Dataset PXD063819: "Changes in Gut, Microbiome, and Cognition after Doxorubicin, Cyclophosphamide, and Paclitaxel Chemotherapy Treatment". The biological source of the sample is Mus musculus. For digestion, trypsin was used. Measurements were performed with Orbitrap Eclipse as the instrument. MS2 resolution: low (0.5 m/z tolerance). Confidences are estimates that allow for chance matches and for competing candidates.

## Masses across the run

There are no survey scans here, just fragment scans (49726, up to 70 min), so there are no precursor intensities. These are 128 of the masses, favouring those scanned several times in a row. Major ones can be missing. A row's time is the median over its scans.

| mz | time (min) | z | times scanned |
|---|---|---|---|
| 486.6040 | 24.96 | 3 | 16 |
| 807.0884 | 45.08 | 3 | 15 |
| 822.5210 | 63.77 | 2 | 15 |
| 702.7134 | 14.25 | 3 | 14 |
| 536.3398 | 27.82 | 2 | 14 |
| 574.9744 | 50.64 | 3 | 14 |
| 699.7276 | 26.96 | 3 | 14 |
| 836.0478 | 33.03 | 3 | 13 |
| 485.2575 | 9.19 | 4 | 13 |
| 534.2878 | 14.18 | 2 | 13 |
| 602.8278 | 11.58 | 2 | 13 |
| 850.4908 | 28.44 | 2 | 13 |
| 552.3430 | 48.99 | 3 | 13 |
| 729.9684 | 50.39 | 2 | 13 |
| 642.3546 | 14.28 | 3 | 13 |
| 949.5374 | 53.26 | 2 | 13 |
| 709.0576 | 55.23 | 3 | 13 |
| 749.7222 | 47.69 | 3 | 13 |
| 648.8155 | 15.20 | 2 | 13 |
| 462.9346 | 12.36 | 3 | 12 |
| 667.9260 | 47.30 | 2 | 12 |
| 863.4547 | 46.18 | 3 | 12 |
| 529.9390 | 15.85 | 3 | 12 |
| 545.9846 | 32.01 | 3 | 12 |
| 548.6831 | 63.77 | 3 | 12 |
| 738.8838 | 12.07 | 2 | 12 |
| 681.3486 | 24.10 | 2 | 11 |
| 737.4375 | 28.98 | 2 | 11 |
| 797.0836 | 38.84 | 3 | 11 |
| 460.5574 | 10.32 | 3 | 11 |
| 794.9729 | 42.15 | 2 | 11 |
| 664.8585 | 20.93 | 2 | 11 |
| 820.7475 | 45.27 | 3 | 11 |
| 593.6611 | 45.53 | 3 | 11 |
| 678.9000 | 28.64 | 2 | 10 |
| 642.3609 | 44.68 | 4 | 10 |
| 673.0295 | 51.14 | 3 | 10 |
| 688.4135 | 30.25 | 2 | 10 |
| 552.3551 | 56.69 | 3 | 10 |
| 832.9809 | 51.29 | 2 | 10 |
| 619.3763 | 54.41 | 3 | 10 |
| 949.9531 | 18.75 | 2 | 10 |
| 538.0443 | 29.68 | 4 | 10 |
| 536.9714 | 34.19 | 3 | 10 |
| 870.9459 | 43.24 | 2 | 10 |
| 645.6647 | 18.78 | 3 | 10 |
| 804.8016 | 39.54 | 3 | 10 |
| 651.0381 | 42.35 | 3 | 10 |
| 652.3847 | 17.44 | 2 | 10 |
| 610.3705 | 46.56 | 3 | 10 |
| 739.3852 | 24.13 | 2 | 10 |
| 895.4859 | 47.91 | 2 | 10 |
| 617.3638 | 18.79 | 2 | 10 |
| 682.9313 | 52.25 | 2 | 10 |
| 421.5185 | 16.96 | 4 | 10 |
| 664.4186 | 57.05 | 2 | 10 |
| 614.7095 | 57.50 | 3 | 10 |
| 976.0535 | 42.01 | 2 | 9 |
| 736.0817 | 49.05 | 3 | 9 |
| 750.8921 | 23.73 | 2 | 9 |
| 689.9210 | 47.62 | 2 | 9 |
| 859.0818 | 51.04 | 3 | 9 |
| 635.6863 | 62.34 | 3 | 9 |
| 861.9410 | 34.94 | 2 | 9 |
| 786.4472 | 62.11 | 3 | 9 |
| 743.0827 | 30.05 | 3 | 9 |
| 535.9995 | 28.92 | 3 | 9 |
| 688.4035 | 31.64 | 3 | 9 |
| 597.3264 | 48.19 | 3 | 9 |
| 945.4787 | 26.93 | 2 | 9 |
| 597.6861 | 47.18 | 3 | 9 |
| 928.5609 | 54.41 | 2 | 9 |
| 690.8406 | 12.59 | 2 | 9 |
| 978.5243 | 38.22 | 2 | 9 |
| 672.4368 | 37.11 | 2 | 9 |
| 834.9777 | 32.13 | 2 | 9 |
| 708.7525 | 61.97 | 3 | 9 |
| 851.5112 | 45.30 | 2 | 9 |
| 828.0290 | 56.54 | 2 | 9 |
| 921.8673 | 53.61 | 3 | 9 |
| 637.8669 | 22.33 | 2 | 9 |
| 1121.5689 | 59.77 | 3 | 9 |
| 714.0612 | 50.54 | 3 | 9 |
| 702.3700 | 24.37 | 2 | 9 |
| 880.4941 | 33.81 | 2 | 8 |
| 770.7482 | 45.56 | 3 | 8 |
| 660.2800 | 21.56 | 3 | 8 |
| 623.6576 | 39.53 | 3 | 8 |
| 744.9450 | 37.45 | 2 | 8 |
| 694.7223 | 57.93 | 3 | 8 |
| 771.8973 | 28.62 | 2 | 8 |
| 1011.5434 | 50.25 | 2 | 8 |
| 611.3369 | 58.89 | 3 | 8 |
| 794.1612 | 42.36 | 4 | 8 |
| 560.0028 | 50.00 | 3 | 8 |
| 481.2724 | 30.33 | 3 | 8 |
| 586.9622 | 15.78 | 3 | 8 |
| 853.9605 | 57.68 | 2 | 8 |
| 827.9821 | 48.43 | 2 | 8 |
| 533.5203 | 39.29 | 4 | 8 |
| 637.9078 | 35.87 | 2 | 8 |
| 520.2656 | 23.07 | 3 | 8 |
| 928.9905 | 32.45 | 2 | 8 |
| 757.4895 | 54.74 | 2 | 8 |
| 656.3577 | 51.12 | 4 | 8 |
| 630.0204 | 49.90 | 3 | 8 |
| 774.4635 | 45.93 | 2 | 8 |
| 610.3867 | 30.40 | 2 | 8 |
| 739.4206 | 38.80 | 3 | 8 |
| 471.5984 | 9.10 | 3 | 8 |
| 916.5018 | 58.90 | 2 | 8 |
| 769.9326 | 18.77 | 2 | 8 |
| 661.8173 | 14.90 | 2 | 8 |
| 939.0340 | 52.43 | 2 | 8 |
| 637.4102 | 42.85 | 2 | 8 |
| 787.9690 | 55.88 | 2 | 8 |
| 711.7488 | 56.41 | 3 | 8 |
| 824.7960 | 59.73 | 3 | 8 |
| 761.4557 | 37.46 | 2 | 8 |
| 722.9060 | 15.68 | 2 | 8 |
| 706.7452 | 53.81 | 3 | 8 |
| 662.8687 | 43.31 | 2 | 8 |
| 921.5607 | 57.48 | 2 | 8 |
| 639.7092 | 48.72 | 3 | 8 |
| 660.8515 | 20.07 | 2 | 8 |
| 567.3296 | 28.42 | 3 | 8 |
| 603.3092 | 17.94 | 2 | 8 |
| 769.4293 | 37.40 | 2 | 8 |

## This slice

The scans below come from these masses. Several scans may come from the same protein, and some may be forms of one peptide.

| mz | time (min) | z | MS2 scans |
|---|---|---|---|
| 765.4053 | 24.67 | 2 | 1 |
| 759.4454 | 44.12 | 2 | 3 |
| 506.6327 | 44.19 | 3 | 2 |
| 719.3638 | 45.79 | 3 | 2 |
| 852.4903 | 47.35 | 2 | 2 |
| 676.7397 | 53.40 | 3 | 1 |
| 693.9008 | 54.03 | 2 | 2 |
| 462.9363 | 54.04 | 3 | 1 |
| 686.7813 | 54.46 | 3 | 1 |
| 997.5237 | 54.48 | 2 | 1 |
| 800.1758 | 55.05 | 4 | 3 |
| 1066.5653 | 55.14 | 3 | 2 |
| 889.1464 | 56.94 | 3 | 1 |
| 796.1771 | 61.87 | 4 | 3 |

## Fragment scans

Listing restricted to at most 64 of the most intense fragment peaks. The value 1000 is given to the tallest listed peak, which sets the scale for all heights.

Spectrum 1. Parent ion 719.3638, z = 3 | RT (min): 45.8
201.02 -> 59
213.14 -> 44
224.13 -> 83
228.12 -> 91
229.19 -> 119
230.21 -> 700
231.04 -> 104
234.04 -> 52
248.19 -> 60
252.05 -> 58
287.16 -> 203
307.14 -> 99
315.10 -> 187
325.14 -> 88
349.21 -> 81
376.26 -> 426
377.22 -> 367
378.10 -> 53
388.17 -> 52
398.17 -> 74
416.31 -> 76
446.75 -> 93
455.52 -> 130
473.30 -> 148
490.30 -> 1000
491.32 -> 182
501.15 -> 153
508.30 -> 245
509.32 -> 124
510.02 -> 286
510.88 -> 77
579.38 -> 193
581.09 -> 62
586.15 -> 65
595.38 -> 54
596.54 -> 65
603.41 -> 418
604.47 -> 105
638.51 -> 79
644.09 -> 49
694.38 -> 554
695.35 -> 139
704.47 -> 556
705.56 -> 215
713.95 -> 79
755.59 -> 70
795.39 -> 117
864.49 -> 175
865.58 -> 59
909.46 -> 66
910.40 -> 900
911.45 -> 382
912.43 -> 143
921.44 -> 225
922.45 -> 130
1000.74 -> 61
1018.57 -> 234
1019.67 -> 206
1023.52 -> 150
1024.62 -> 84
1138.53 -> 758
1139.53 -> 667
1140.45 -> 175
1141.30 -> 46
Hits: {"(+229.16)-FMADTDLDPGC(+57.02)TLNK(+229.16)": "near certain, 99%"}
Fragment annotation: a1 (349.21); y1 (376.26); b5++ (398.17); y2-NH3 (473.30); y2 (490.30); y2 13C (491.32); b2 (508.30); y7++ (510.02); b3 (579.38); y3 (603.41); y3 13C (604.47); b4 (694.38); b4 13C (695.35); y4 (704.47); y4 13C (705.56); b5 (795.39); y5 (864.49); y5 13C (865.58); b6 (910.40); b6 13C (911.45); y6 (921.44); y6 13C (922.45); y7 (1018.57); b7 (1023.52); b7 13C (1024.62); b8 (1138.53); b8 13C (1139.53)

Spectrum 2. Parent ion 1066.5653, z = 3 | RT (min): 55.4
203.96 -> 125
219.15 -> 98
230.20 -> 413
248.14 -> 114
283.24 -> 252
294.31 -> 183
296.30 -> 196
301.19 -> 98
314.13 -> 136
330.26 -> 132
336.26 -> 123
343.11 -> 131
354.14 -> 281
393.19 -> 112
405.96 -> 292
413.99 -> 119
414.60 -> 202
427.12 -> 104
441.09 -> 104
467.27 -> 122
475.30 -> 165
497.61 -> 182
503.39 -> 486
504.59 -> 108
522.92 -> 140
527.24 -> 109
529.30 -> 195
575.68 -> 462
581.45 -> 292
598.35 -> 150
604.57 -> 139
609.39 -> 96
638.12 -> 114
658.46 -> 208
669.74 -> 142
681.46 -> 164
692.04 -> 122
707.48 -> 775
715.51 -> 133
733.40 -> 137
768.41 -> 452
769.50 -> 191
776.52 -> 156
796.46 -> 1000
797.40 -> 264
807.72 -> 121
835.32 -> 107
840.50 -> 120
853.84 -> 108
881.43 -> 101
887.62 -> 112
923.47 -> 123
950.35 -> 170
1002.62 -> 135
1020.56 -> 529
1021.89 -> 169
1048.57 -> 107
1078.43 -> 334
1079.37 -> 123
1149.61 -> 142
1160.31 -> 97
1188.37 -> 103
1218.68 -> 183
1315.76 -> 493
Hits: {"(+229.16)-LC(+57.02)PPVPGQALM(+15.99)GMVVSPPTPSEPSFK(+229.16)": "toss-up, 60%", "(+229.16)-LC(+57.02)PPVPGQALMGM(+15.99)VVSPPTPSEPSFK(+229.16)": "long shot, 30%"}
The fragments leave the site open.
Fragment annotation (top candidate): a2 (475.30); b2 (503.39); y10++ (658.46); y4 (707.48); b5 (796.46); b5 13C (797.40); y6 (923.47); y7 (1020.56); b8 (1078.43); b8 13C (1079.37); b9 (1149.61); y9 (1218.68); y10 (1315.76)

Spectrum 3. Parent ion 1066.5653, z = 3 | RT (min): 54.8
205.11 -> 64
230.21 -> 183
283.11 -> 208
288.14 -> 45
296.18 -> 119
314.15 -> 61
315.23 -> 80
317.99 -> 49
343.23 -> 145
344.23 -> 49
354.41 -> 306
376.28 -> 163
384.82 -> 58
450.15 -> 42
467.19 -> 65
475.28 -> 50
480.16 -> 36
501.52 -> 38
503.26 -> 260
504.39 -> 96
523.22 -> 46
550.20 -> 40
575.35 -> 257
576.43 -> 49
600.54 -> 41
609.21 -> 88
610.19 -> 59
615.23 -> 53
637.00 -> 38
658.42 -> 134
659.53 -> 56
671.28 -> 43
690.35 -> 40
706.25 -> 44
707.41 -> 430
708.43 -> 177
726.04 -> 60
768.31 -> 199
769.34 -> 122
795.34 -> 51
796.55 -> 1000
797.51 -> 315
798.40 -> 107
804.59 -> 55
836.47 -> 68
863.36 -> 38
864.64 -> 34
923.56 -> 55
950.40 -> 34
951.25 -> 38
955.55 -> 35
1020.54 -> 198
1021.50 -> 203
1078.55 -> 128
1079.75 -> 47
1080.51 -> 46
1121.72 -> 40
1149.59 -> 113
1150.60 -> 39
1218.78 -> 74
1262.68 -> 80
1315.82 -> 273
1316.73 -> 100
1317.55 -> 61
Hits: {"(+229.16)-LC(+57.02)PPVPGQALMGM(+15.99)VVSPPTPSEPSFK(+229.16)": "likely, 80%", "(+229.16)-LC(+57.02)PPVPGQALM(+15.99)GMVVSPPTPSEPSFK(+229.16)": "long shot, 20%"}
The fragments leave the site open.
Fragment annotation (top candidate): a1 (315.23); b1 (343.23); y4++ (354.41); y1 (376.28); a2 (475.28); b2 (503.26); b2 13C (504.39); y2 (523.22); b9++ (575.35); y10++ (658.42); y4-NH3 (690.35); y4 (707.41); y4 13C (708.43); b5 (796.55); b5 13C (797.51); y5 (836.47); y6 (923.56); b7 (950.40); y7 (1020.54); b8 (1078.55); b9 (1149.59); b9 13C (1150.60); y9 (1218.78); b10 (1262.68); y10 (1315.82); y10 13C (1316.73)

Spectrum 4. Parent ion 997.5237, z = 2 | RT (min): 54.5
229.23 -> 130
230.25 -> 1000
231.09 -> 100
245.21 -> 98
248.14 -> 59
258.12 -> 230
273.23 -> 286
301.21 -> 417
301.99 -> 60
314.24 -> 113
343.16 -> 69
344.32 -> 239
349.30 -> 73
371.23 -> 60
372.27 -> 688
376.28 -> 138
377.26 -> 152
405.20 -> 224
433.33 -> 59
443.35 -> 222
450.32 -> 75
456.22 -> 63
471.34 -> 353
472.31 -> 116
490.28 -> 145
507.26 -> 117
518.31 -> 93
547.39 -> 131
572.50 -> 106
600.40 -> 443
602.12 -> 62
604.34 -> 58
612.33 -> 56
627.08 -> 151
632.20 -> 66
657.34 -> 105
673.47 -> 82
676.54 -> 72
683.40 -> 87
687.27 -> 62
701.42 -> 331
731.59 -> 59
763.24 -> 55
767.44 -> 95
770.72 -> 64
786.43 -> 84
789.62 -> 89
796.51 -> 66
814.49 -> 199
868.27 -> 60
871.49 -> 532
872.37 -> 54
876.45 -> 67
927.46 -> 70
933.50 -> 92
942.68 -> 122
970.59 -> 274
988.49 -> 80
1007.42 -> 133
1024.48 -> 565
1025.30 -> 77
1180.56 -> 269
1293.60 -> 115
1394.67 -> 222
Hits: {"(+229.16)-AAVETLGVPC(+57.02)FLGGMSR": "near certain, 99%"}
Fragment annotation: y2-NH3 (245.21); a1 (273.23); b1 (301.21); a2 (344.32); b2 (372.27); y4-NH3 (433.33); a3 (443.35); y4 (450.32); b3 (471.34); b3 13C (472.31); y5-NH3 (490.28); y5 (507.26); b4 (600.40); a5 (673.47); b5-H2O (683.40); b5 (701.42); y7 (767.44); a6 (786.43); b6-H2O (796.51); b6 (814.49); b7 (871.49); b7 13C (872.37); y8 (927.46); b8 (970.59); precursor-H2O++ (988.49); y9-NH3 (1007.42); y9 (1024.48); y9 13C (1025.30); y11 (1180.56); y12 (1293.60); y13 (1394.67)

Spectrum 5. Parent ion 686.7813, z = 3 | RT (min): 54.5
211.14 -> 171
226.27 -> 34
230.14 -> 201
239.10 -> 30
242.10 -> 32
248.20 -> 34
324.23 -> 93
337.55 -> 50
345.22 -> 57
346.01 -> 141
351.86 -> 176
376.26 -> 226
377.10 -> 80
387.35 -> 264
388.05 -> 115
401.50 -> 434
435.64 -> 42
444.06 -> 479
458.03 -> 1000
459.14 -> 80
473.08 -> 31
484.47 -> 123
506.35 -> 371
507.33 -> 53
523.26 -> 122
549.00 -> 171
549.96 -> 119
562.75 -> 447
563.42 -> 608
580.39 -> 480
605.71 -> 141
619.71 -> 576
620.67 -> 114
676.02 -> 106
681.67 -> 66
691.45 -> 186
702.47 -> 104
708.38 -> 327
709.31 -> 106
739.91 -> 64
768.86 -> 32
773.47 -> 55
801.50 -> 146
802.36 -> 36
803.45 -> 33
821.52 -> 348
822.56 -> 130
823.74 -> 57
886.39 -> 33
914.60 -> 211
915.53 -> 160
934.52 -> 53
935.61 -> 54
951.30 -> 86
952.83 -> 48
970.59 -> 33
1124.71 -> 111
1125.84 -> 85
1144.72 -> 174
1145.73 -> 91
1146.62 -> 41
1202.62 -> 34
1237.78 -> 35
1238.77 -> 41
Hits: {"(+229.16)-DK(+229.16)VIPLIIQGFK(+229.16)": "near certain, 99%"}
Fragment annotation: b1 (345.22); b2++ (351.86); y1 (376.26); y1 13C (377.10); b3++ (401.50); b4++ (458.03); b5++ or y2-NH3 (506.35); y2 (523.26); b6++ (562.75); y3 (580.39); b7++ (619.71); b8++ (676.02); y4-NH3 (691.45); b2 (702.47); y4 (708.38); y4 13C (709.31); b9++ (739.91); a3 (773.47); b3 (801.50); b3 13C (802.36); y5 (821.52); y5 13C (822.56); b4 (914.60); y6 (934.52); b6 (1124.71); b6 13C (1125.84); y8 (1144.72); y8 13C (1145.73); b7 (1237.78)

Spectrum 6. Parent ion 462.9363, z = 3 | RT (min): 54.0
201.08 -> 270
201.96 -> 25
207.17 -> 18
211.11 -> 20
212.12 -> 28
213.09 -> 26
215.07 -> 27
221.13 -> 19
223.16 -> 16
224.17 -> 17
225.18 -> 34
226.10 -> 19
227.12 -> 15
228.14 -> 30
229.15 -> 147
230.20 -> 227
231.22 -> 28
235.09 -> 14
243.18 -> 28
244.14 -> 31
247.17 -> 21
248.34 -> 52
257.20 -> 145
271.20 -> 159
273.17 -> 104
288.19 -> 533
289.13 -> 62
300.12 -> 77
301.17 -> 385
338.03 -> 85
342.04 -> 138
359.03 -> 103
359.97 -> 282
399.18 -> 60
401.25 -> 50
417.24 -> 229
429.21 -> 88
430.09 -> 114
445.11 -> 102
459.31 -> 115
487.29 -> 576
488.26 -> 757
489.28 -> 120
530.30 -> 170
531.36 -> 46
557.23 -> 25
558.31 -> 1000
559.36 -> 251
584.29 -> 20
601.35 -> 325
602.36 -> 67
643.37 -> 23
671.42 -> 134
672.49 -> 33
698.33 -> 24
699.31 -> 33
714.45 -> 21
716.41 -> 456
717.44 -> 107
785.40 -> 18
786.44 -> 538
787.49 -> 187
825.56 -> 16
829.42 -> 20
Hits: {"(+229.16)-AWALDIAELR": "near certain, 99%"}
Fragment annotation: y2-NH3 (271.20); a1 (273.17); y2 (288.19); b1 or y5++ (301.17); y6++ (359.03); y3-H2O (399.18); y3 (417.24); a2 (459.31); b2 (487.29); y4 (488.26); y4 13C (489.28); a3 (530.30); b3 (558.31); b3 13C (559.36); y5 (601.35); y5 13C (602.36); a4 (643.37); b4 (671.42); b4 13C (672.49); y6-H2O (698.33); y6-NH3 (699.31); y6 (716.41); y6 13C (717.44); b5 (786.44); b5 13C (787.49); y7 (829.42)

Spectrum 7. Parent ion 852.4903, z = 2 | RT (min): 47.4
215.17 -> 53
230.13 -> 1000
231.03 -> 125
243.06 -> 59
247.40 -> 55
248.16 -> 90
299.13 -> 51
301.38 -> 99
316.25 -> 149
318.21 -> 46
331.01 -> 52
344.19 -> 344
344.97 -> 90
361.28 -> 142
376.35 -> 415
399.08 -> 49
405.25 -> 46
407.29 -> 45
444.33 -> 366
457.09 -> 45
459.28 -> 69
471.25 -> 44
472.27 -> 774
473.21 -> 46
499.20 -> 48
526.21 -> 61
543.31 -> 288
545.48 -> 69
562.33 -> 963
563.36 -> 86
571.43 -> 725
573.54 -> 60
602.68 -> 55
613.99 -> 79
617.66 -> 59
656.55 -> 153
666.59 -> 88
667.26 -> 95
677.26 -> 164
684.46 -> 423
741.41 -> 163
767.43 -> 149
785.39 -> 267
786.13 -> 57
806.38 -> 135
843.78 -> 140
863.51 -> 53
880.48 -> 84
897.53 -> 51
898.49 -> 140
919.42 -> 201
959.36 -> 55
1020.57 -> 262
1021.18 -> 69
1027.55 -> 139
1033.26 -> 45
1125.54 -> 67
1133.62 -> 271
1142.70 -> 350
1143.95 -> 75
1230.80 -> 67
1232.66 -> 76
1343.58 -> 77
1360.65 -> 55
Hits: {"(+229.16)-NQVLTLEDWK(+229.16)": "near certain, 99%"}
Fragment annotation: a1 (316.25); b1 (344.19); y1 (376.35); a2 (444.33); b2 (472.27); b2 13C (473.21); a3 (543.31); y2 (562.33); y2 13C (563.36); b3 (571.43); a4 (656.55); b4-NH3 (667.26); y3 (677.26); b4 (684.46); b5-H2O (767.43); b5 (785.39); y4 (806.38); precursor-H2O++ (843.78); b6-H2O (880.48); b6 (898.49); y5 (919.42); y6 (1020.57); b7 (1027.55); b8-NH3 (1125.54); y7 (1133.62); b8 (1142.70); y8 (1232.66); y9 (1360.65)

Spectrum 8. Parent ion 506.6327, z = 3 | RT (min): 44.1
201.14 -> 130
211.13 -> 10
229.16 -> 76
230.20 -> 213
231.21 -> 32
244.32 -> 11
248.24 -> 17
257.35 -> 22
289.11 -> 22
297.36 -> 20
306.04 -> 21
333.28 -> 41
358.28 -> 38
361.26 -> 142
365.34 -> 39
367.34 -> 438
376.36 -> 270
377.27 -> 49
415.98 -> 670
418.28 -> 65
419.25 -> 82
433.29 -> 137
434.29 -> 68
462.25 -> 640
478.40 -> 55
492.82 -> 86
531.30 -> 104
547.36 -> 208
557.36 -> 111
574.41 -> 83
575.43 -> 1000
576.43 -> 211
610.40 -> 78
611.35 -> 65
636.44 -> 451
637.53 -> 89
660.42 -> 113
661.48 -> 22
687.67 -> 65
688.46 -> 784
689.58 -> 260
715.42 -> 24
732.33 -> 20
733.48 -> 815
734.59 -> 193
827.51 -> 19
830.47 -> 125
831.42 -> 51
Hits: {"(+229.16)-MTILPPMEK(+229.16)": "near certain, 99%"}
Fragment annotation: a1 (333.28); b1 (361.26); y4++ (367.34); y1 (376.36); y1 13C (377.27); y5++ (415.98); b2 (462.25); a3 (547.36); b3-H2O (557.36); b3 (575.43); b3 13C (576.43); y3 (636.44); y3 13C (637.53); b4 (688.46); b4 13C (689.58); y4-H2O (715.42); y4 (733.48); y4 13C (734.59); y5 (830.47); y5 13C (831.42)

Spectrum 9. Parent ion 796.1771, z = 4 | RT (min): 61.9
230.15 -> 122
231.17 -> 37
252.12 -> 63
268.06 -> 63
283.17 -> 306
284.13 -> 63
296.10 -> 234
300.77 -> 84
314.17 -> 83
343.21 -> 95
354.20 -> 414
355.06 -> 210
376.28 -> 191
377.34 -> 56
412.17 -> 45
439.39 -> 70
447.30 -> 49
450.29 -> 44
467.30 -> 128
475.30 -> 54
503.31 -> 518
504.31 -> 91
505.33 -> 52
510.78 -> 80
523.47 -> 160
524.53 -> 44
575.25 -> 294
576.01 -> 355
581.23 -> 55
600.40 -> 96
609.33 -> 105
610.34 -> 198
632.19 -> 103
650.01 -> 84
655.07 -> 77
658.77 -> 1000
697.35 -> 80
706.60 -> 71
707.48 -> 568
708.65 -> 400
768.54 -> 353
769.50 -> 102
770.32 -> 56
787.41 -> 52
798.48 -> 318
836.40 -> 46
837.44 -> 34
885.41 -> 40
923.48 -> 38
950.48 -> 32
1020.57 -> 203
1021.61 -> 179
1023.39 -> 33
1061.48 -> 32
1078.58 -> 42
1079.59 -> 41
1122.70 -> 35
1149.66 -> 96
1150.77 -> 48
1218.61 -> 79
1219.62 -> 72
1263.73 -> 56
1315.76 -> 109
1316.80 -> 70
Hits: {"(+229.16)-LC(+57.02)PPVPGQALMGMVVSPPTPSEPSFK(+229.16)": "near certain, 99%"}
Fragment annotation: b3++ (300.77); b1 (343.21); y4++ (354.20); y1 (376.28); y1 13C (377.34); a2 (475.30); b2 (503.31); b2 13C (504.31); y7++ (510.78); y2 (523.47); y2 13C (524.53); b3 (600.40); y3 (610.34); b10++ (632.19); y10++ (658.77); b4 (697.35); y4 (707.48); a5 (768.54); y5 (836.40); y6 (923.48); b7 (950.48); y7 (1020.57); b8 (1078.58); b9 (1149.66); b9 13C (1150.77); y9 (1218.61); y9 13C (1219.62); y10 (1315.76); y10 13C (1316.80)

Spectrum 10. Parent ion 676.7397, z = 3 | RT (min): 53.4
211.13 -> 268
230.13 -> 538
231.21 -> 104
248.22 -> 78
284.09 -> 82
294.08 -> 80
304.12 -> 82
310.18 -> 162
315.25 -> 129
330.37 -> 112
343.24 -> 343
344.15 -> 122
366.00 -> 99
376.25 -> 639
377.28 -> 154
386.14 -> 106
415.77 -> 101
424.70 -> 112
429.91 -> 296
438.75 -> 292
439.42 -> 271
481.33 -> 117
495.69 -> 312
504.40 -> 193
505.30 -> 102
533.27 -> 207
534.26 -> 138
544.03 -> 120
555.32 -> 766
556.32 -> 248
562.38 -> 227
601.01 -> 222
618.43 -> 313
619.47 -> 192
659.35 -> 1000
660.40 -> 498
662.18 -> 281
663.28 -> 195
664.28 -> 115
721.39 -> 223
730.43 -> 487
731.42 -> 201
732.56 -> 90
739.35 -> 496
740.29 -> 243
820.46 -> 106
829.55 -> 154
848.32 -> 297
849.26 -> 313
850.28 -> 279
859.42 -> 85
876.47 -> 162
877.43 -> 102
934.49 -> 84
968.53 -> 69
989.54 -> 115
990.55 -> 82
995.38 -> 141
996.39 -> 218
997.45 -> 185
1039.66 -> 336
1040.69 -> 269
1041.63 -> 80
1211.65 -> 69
Hits: {"(+229.16)-IPDPSHLPLVAPWK(+229.16)": "near certain, 99%"}
Fragment annotation: a1 (315.25); y3++ (330.37); b1 (343.24); y1 (376.25); y1 13C (377.28); b6++ (438.75); b7++ (495.69); b8++ (544.03); b3 (555.32); b3 13C (556.32); y2 (562.38); y3 (659.35); y3 13C (660.40); b5-H2O (721.39); y4 (730.43); y4 13C (731.42); b5 (739.35); b5 13C (740.29); y5 (829.55); b6 (876.47); b6 13C (877.43); b7 (989.54); b7 13C (990.55); y7 (1039.66); y7 13C (1040.69)

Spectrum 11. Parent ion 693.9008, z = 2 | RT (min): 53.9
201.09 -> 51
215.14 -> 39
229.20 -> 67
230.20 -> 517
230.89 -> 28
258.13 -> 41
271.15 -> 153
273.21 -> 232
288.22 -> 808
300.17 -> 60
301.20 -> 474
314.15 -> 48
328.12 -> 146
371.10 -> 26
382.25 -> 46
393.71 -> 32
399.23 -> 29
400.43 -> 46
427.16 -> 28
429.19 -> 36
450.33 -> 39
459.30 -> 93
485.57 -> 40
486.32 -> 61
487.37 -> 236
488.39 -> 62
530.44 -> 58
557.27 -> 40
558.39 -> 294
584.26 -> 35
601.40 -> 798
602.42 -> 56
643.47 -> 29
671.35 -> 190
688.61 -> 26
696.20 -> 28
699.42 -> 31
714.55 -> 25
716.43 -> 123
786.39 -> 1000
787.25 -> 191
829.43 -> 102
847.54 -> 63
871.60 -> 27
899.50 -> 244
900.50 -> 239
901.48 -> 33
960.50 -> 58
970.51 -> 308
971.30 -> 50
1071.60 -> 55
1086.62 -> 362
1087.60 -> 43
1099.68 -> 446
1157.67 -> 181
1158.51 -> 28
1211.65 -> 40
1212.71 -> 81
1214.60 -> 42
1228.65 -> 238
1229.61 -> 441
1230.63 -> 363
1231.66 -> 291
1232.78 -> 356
Same neutral mass as scan 6, in a different charge state and at about the same time. The peaks in common include that scan's b2, b3, b4, b5, y2, y5, y6 and y7.
Hits: {"(+229.16)-AWALDIAELR": "near certain, 99%"}
Fragment annotation: y2-NH3 (271.15); a1 (273.21); y2 (288.22); b1 (301.20); y3-H2O (399.23); a2 (459.30); b2 (487.37); a3 (530.44); b3 (558.39); y5-NH3 (584.26); y5 (601.40); y5 13C (602.42); a4 (643.47); b4 (671.35); y6-NH3 (699.42); y6 (716.43); b5 (786.39); b5 13C (787.25); y7 (829.43); a6 (871.60); b6 (899.50); y8 (900.50); y8 13C (901.48); b7 (970.51); a8 (1071.60); y9 (1086.62); y9 13C (1087.60); b8 (1099.68); b9 (1212.71)

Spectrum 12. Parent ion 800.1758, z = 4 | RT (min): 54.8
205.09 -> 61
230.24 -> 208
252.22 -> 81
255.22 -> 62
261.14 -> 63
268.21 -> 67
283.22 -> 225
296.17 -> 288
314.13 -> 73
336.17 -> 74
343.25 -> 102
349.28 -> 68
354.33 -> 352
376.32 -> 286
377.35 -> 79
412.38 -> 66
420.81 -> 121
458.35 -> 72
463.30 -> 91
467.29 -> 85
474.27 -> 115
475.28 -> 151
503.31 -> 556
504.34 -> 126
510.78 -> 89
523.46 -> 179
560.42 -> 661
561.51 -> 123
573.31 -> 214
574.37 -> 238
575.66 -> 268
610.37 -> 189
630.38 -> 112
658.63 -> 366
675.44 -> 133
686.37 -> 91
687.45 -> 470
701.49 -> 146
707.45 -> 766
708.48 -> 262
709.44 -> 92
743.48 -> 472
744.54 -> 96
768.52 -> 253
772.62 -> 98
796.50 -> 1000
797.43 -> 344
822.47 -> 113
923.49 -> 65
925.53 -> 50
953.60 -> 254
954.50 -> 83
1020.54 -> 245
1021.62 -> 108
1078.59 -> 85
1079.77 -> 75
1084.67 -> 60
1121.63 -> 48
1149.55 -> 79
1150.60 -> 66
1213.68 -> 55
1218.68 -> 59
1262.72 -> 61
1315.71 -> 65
Hits: {"(+229.16)-LC(+57.02)PPVPGQALM(+15.99)GMVVSPPTPSEPSFK(+229.16)": "toss-up, 50%", "(+229.16)-LC(+57.02)PPVPGQALMGM(+15.99)VVSPPTPSEPSFK(+229.16)": "toss-up, 50%"}
The fragments leave the site open.
Fragment annotation (top candidate): b2++ (252.22); b1 (343.25); b4++ (349.28); y4++ (354.33); y1 (376.32); y1 13C (377.35); a2 (475.28); b2 (503.31); b2 13C (504.34); y7++ (510.78); y2 (523.46); y3 (610.37); y10++ (658.63); y4 (707.45); y4 13C (708.48); a5 (768.52); b5 (796.50); b5 13C (797.43); y6 (923.49); y7 (1020.54); y7 13C (1021.62); b8 (1078.59); y8 (1121.63); b9 (1149.55); b9 13C (1150.60); y9 (1218.68); b10 (1262.72); y10 (1315.71)

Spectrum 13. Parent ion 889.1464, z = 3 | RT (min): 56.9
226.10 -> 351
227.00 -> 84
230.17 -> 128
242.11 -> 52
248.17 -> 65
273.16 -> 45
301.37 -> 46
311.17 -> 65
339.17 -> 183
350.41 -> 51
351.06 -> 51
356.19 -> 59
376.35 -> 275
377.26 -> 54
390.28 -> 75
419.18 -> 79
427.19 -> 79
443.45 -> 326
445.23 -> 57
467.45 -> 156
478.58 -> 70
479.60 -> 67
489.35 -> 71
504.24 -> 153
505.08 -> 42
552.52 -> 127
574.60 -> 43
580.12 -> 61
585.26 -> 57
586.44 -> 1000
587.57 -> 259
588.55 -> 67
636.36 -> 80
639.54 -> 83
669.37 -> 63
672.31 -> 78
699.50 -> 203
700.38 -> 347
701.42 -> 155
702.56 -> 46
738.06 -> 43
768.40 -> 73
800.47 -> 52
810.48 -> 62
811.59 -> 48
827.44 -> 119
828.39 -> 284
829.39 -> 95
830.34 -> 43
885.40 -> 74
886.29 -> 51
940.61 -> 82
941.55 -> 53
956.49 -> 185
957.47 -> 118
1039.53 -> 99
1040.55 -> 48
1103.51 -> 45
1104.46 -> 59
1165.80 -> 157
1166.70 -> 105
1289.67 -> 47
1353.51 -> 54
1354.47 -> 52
Hits: {"(+229.16)-C(+57.02)NPVQGAM(+15.99)YSFPQIQLPLK(+229.16)": "near certain, 99%"}
Fragment annotation: y4++ (350.41); y1 (376.35); y1 13C (377.26); b1 (390.28); b6++ (443.45); y2 (489.35); b2 (504.24); b2 13C (505.08); b8++ (552.52); y3 (586.44); y3 13C (587.57); y4 (699.50); b4 or y10++ (700.38); a5 (800.47); y5 (827.44); b5 (828.39); b5 13C (829.39); b6 (885.40); b6 13C (886.29); y6 (940.61); y6 13C (941.55); b7 (956.49); b7 13C (957.47); b8 (1103.51); y8 (1165.80); y8 13C (1166.70); b10 (1353.51); b10 13C (1354.47)

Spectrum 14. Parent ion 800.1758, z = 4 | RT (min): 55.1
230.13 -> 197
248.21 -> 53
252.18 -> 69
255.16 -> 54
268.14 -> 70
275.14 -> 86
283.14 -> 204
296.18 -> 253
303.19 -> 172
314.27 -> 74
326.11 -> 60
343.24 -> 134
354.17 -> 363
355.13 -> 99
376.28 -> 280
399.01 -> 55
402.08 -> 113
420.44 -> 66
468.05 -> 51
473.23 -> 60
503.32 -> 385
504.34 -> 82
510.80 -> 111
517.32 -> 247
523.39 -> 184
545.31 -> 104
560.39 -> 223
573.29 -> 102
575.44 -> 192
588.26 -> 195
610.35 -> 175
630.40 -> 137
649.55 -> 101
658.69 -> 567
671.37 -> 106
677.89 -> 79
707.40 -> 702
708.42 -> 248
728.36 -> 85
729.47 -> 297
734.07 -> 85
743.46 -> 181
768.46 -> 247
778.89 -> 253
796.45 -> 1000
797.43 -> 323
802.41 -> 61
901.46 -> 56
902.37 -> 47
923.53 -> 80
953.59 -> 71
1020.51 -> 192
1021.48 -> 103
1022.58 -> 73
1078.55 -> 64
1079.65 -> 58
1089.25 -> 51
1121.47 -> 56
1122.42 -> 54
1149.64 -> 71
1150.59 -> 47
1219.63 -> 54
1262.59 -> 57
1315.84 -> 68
Relative to scan 9, the neutral mass is about 15.99 Da heavier. Shared peaks include that scan's y3, y4, y4++, y6, y7, y7++, y10 and y10++.
Hits: {"(+229.16)-LC(+57.02)PPVPGQALM(+15.99)GMVVSPPTPSEPSFK(+229.16)": "likely, 70%", "(+229.16)-LC(+57.02)PPVPGQALMGM(+15.99)VVSPPTPSEPSFK(+229.16)": "long shot, 30%"}
The fragments leave the site open.
Fragment annotation (top candidate): b2++ (252.18); b1 (343.24); y4++ (354.17); y1 (376.28); b2 (503.32); b2 13C (504.34); y7++ (510.80); y2 (523.39); b9++ (575.44); y3 (610.35); y10++ (658.69); y4 (707.40); y4 13C (708.42); b12++ (734.07); a5 (768.46); b5 (796.45); b5 13C (797.43); y6 (923.53); y7 (1020.51); y7 13C (1021.48); b8 (1078.55); y8 (1121.47); b9 (1149.64); b9 13C (1150.59); b10 (1262.59); y10 (1315.84)

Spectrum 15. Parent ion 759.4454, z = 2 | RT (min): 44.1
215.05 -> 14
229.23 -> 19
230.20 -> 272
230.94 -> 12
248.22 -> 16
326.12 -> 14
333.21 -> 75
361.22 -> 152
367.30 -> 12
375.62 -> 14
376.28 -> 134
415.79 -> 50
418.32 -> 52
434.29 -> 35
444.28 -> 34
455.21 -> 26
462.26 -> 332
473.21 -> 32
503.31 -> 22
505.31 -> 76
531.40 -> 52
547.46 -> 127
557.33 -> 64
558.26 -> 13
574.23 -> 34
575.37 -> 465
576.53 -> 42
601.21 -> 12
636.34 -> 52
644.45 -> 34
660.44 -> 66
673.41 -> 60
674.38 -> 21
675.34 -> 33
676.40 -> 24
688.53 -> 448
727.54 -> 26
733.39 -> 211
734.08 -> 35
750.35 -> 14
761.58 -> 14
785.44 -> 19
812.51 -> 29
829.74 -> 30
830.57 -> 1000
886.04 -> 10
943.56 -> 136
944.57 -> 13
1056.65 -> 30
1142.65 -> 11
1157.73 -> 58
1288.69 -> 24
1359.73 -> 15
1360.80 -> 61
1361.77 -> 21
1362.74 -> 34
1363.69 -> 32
Same neutral mass as scan 8, at another charge and at about the same time. The peaks in common include scan 8's b2, b3, b4, y1, y3, y4, y5 and y5++.
Hits: {"(+229.16)-MTILPPMEK(+229.16)": "near certain, 99%"}
Fragment annotation: a1 (333.21); b1 (361.22); y1 (376.28); y5++ (415.79); a2 (434.29); b2-H2O (444.28); b2 (462.26); y2 (505.31); a3 (547.46); b3-H2O (557.33); b3-H2O 13C (558.26); b3 (575.37); b3 13C (576.53); y3 (636.34); a4 (660.44); b4 (688.53); y4 (733.39); b5 (785.44); y5-H2O (812.51); y5 (830.57); y6 (943.56); y6 13C (944.57); y7 (1056.65); b8 (1142.65); y8 (1157.73)

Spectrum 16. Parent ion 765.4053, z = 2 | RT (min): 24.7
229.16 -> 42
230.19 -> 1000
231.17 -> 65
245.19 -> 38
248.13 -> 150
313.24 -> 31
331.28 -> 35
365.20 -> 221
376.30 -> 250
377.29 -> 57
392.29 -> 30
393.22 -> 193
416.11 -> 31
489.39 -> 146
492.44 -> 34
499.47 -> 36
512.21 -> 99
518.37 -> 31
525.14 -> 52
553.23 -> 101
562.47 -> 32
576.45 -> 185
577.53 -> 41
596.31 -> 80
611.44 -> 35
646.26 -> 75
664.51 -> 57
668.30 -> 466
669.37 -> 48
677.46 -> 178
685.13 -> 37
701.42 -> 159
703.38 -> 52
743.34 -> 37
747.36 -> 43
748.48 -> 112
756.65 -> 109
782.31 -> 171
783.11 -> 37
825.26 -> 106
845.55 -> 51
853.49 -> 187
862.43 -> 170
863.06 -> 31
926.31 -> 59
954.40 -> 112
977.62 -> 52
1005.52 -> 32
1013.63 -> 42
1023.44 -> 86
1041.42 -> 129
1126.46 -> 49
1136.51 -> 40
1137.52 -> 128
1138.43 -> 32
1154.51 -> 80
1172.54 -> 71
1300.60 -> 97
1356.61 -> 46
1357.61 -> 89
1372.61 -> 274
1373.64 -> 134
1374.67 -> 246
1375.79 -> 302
Hits: {"(+229.16)-YC(+57.02)DNATSLK(+229.16)": "near certain, 99%"}
Fragment annotation: a1 (365.20); y1 (376.30); y1 13C (377.29); b1 (393.22); y2 (489.39); b2 (553.23); y3 (576.45); y3 13C (577.53); b3 (668.30); b3 13C (669.37); y4 (677.46); y5 (748.48); precursor-H2O++ (756.65); b4 (782.31); y6-NH3 (845.55); b5 (853.49); y6 (862.43); b6 (954.40); y7 (977.62); b7-H2O (1023.44); b7 (1041.42); a8 (1126.46); b8-H2O (1136.51); y8 or b8-NH3 (1137.52); b8 (1154.51)

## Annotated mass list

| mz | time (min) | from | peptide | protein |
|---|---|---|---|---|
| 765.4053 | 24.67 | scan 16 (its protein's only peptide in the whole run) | (+229.16)-YC(+57.02)DNATSLK(+229.16) | Cybb (rests on one peptide) |
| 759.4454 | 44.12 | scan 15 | (+229.16)-MTILPPMEK(+229.16) | Gpt |
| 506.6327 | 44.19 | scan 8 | (+229.16)-MTILPPMEK(+229.16) | Gpt |
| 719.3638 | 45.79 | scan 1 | (+229.16)-FMADTDLDPGC(+57.02)TLNK(+229.16) | Tars1 |
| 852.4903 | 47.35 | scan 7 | (+229.16)-NQVLTLEDWK(+229.16) | Tpmt |
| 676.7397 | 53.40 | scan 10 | (+229.16)-IPDPSHLPLVAPWK(+229.16) | Slc36a1 |
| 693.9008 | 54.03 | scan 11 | (+229.16)-AWALDIAELR | Gpt |
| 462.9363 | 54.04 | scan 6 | (+229.16)-AWALDIAELR | Gpt |
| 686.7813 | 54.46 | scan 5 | (+229.16)-DK(+229.16)VIPLIIQGFK(+229.16) | Sephs1 |
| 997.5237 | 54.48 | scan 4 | (+229.16)-AAVETLGVPC(+57.02)FLGGMSR | Ilvbl |
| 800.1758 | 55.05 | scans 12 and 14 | (+229.16)-LC(+57.02)PPVPGQALM(+15.99)GMVVSPPTPSEPSFK(+229.16) (site uncertain) | Gpt |
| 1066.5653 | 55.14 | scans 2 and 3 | (+229.16)-LC(+57.02)PPVPGQALMGM(+15.99)VVSPPTPSEPSFK(+229.16) (site uncertain) | Gpt |
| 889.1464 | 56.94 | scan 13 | (+229.16)-C(+57.02)NPVQGAM(+15.99)YSFPQIQLPLK(+229.16) | Gpt |
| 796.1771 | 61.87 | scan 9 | (+229.16)-LC(+57.02)PPVPGQALMGMVVSPPTPSEPSFK(+229.16) | Gpt |

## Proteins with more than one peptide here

- Scans 2, 3, 6, 8, 9, 11, 12, 13, 14 and 15: 4 peptides of Alanine aminotransferase 1 (Gpt, Q8QZR5). These scans cover residues 213-222, 348-373, 405-423 and 468-476 of its 496 residues.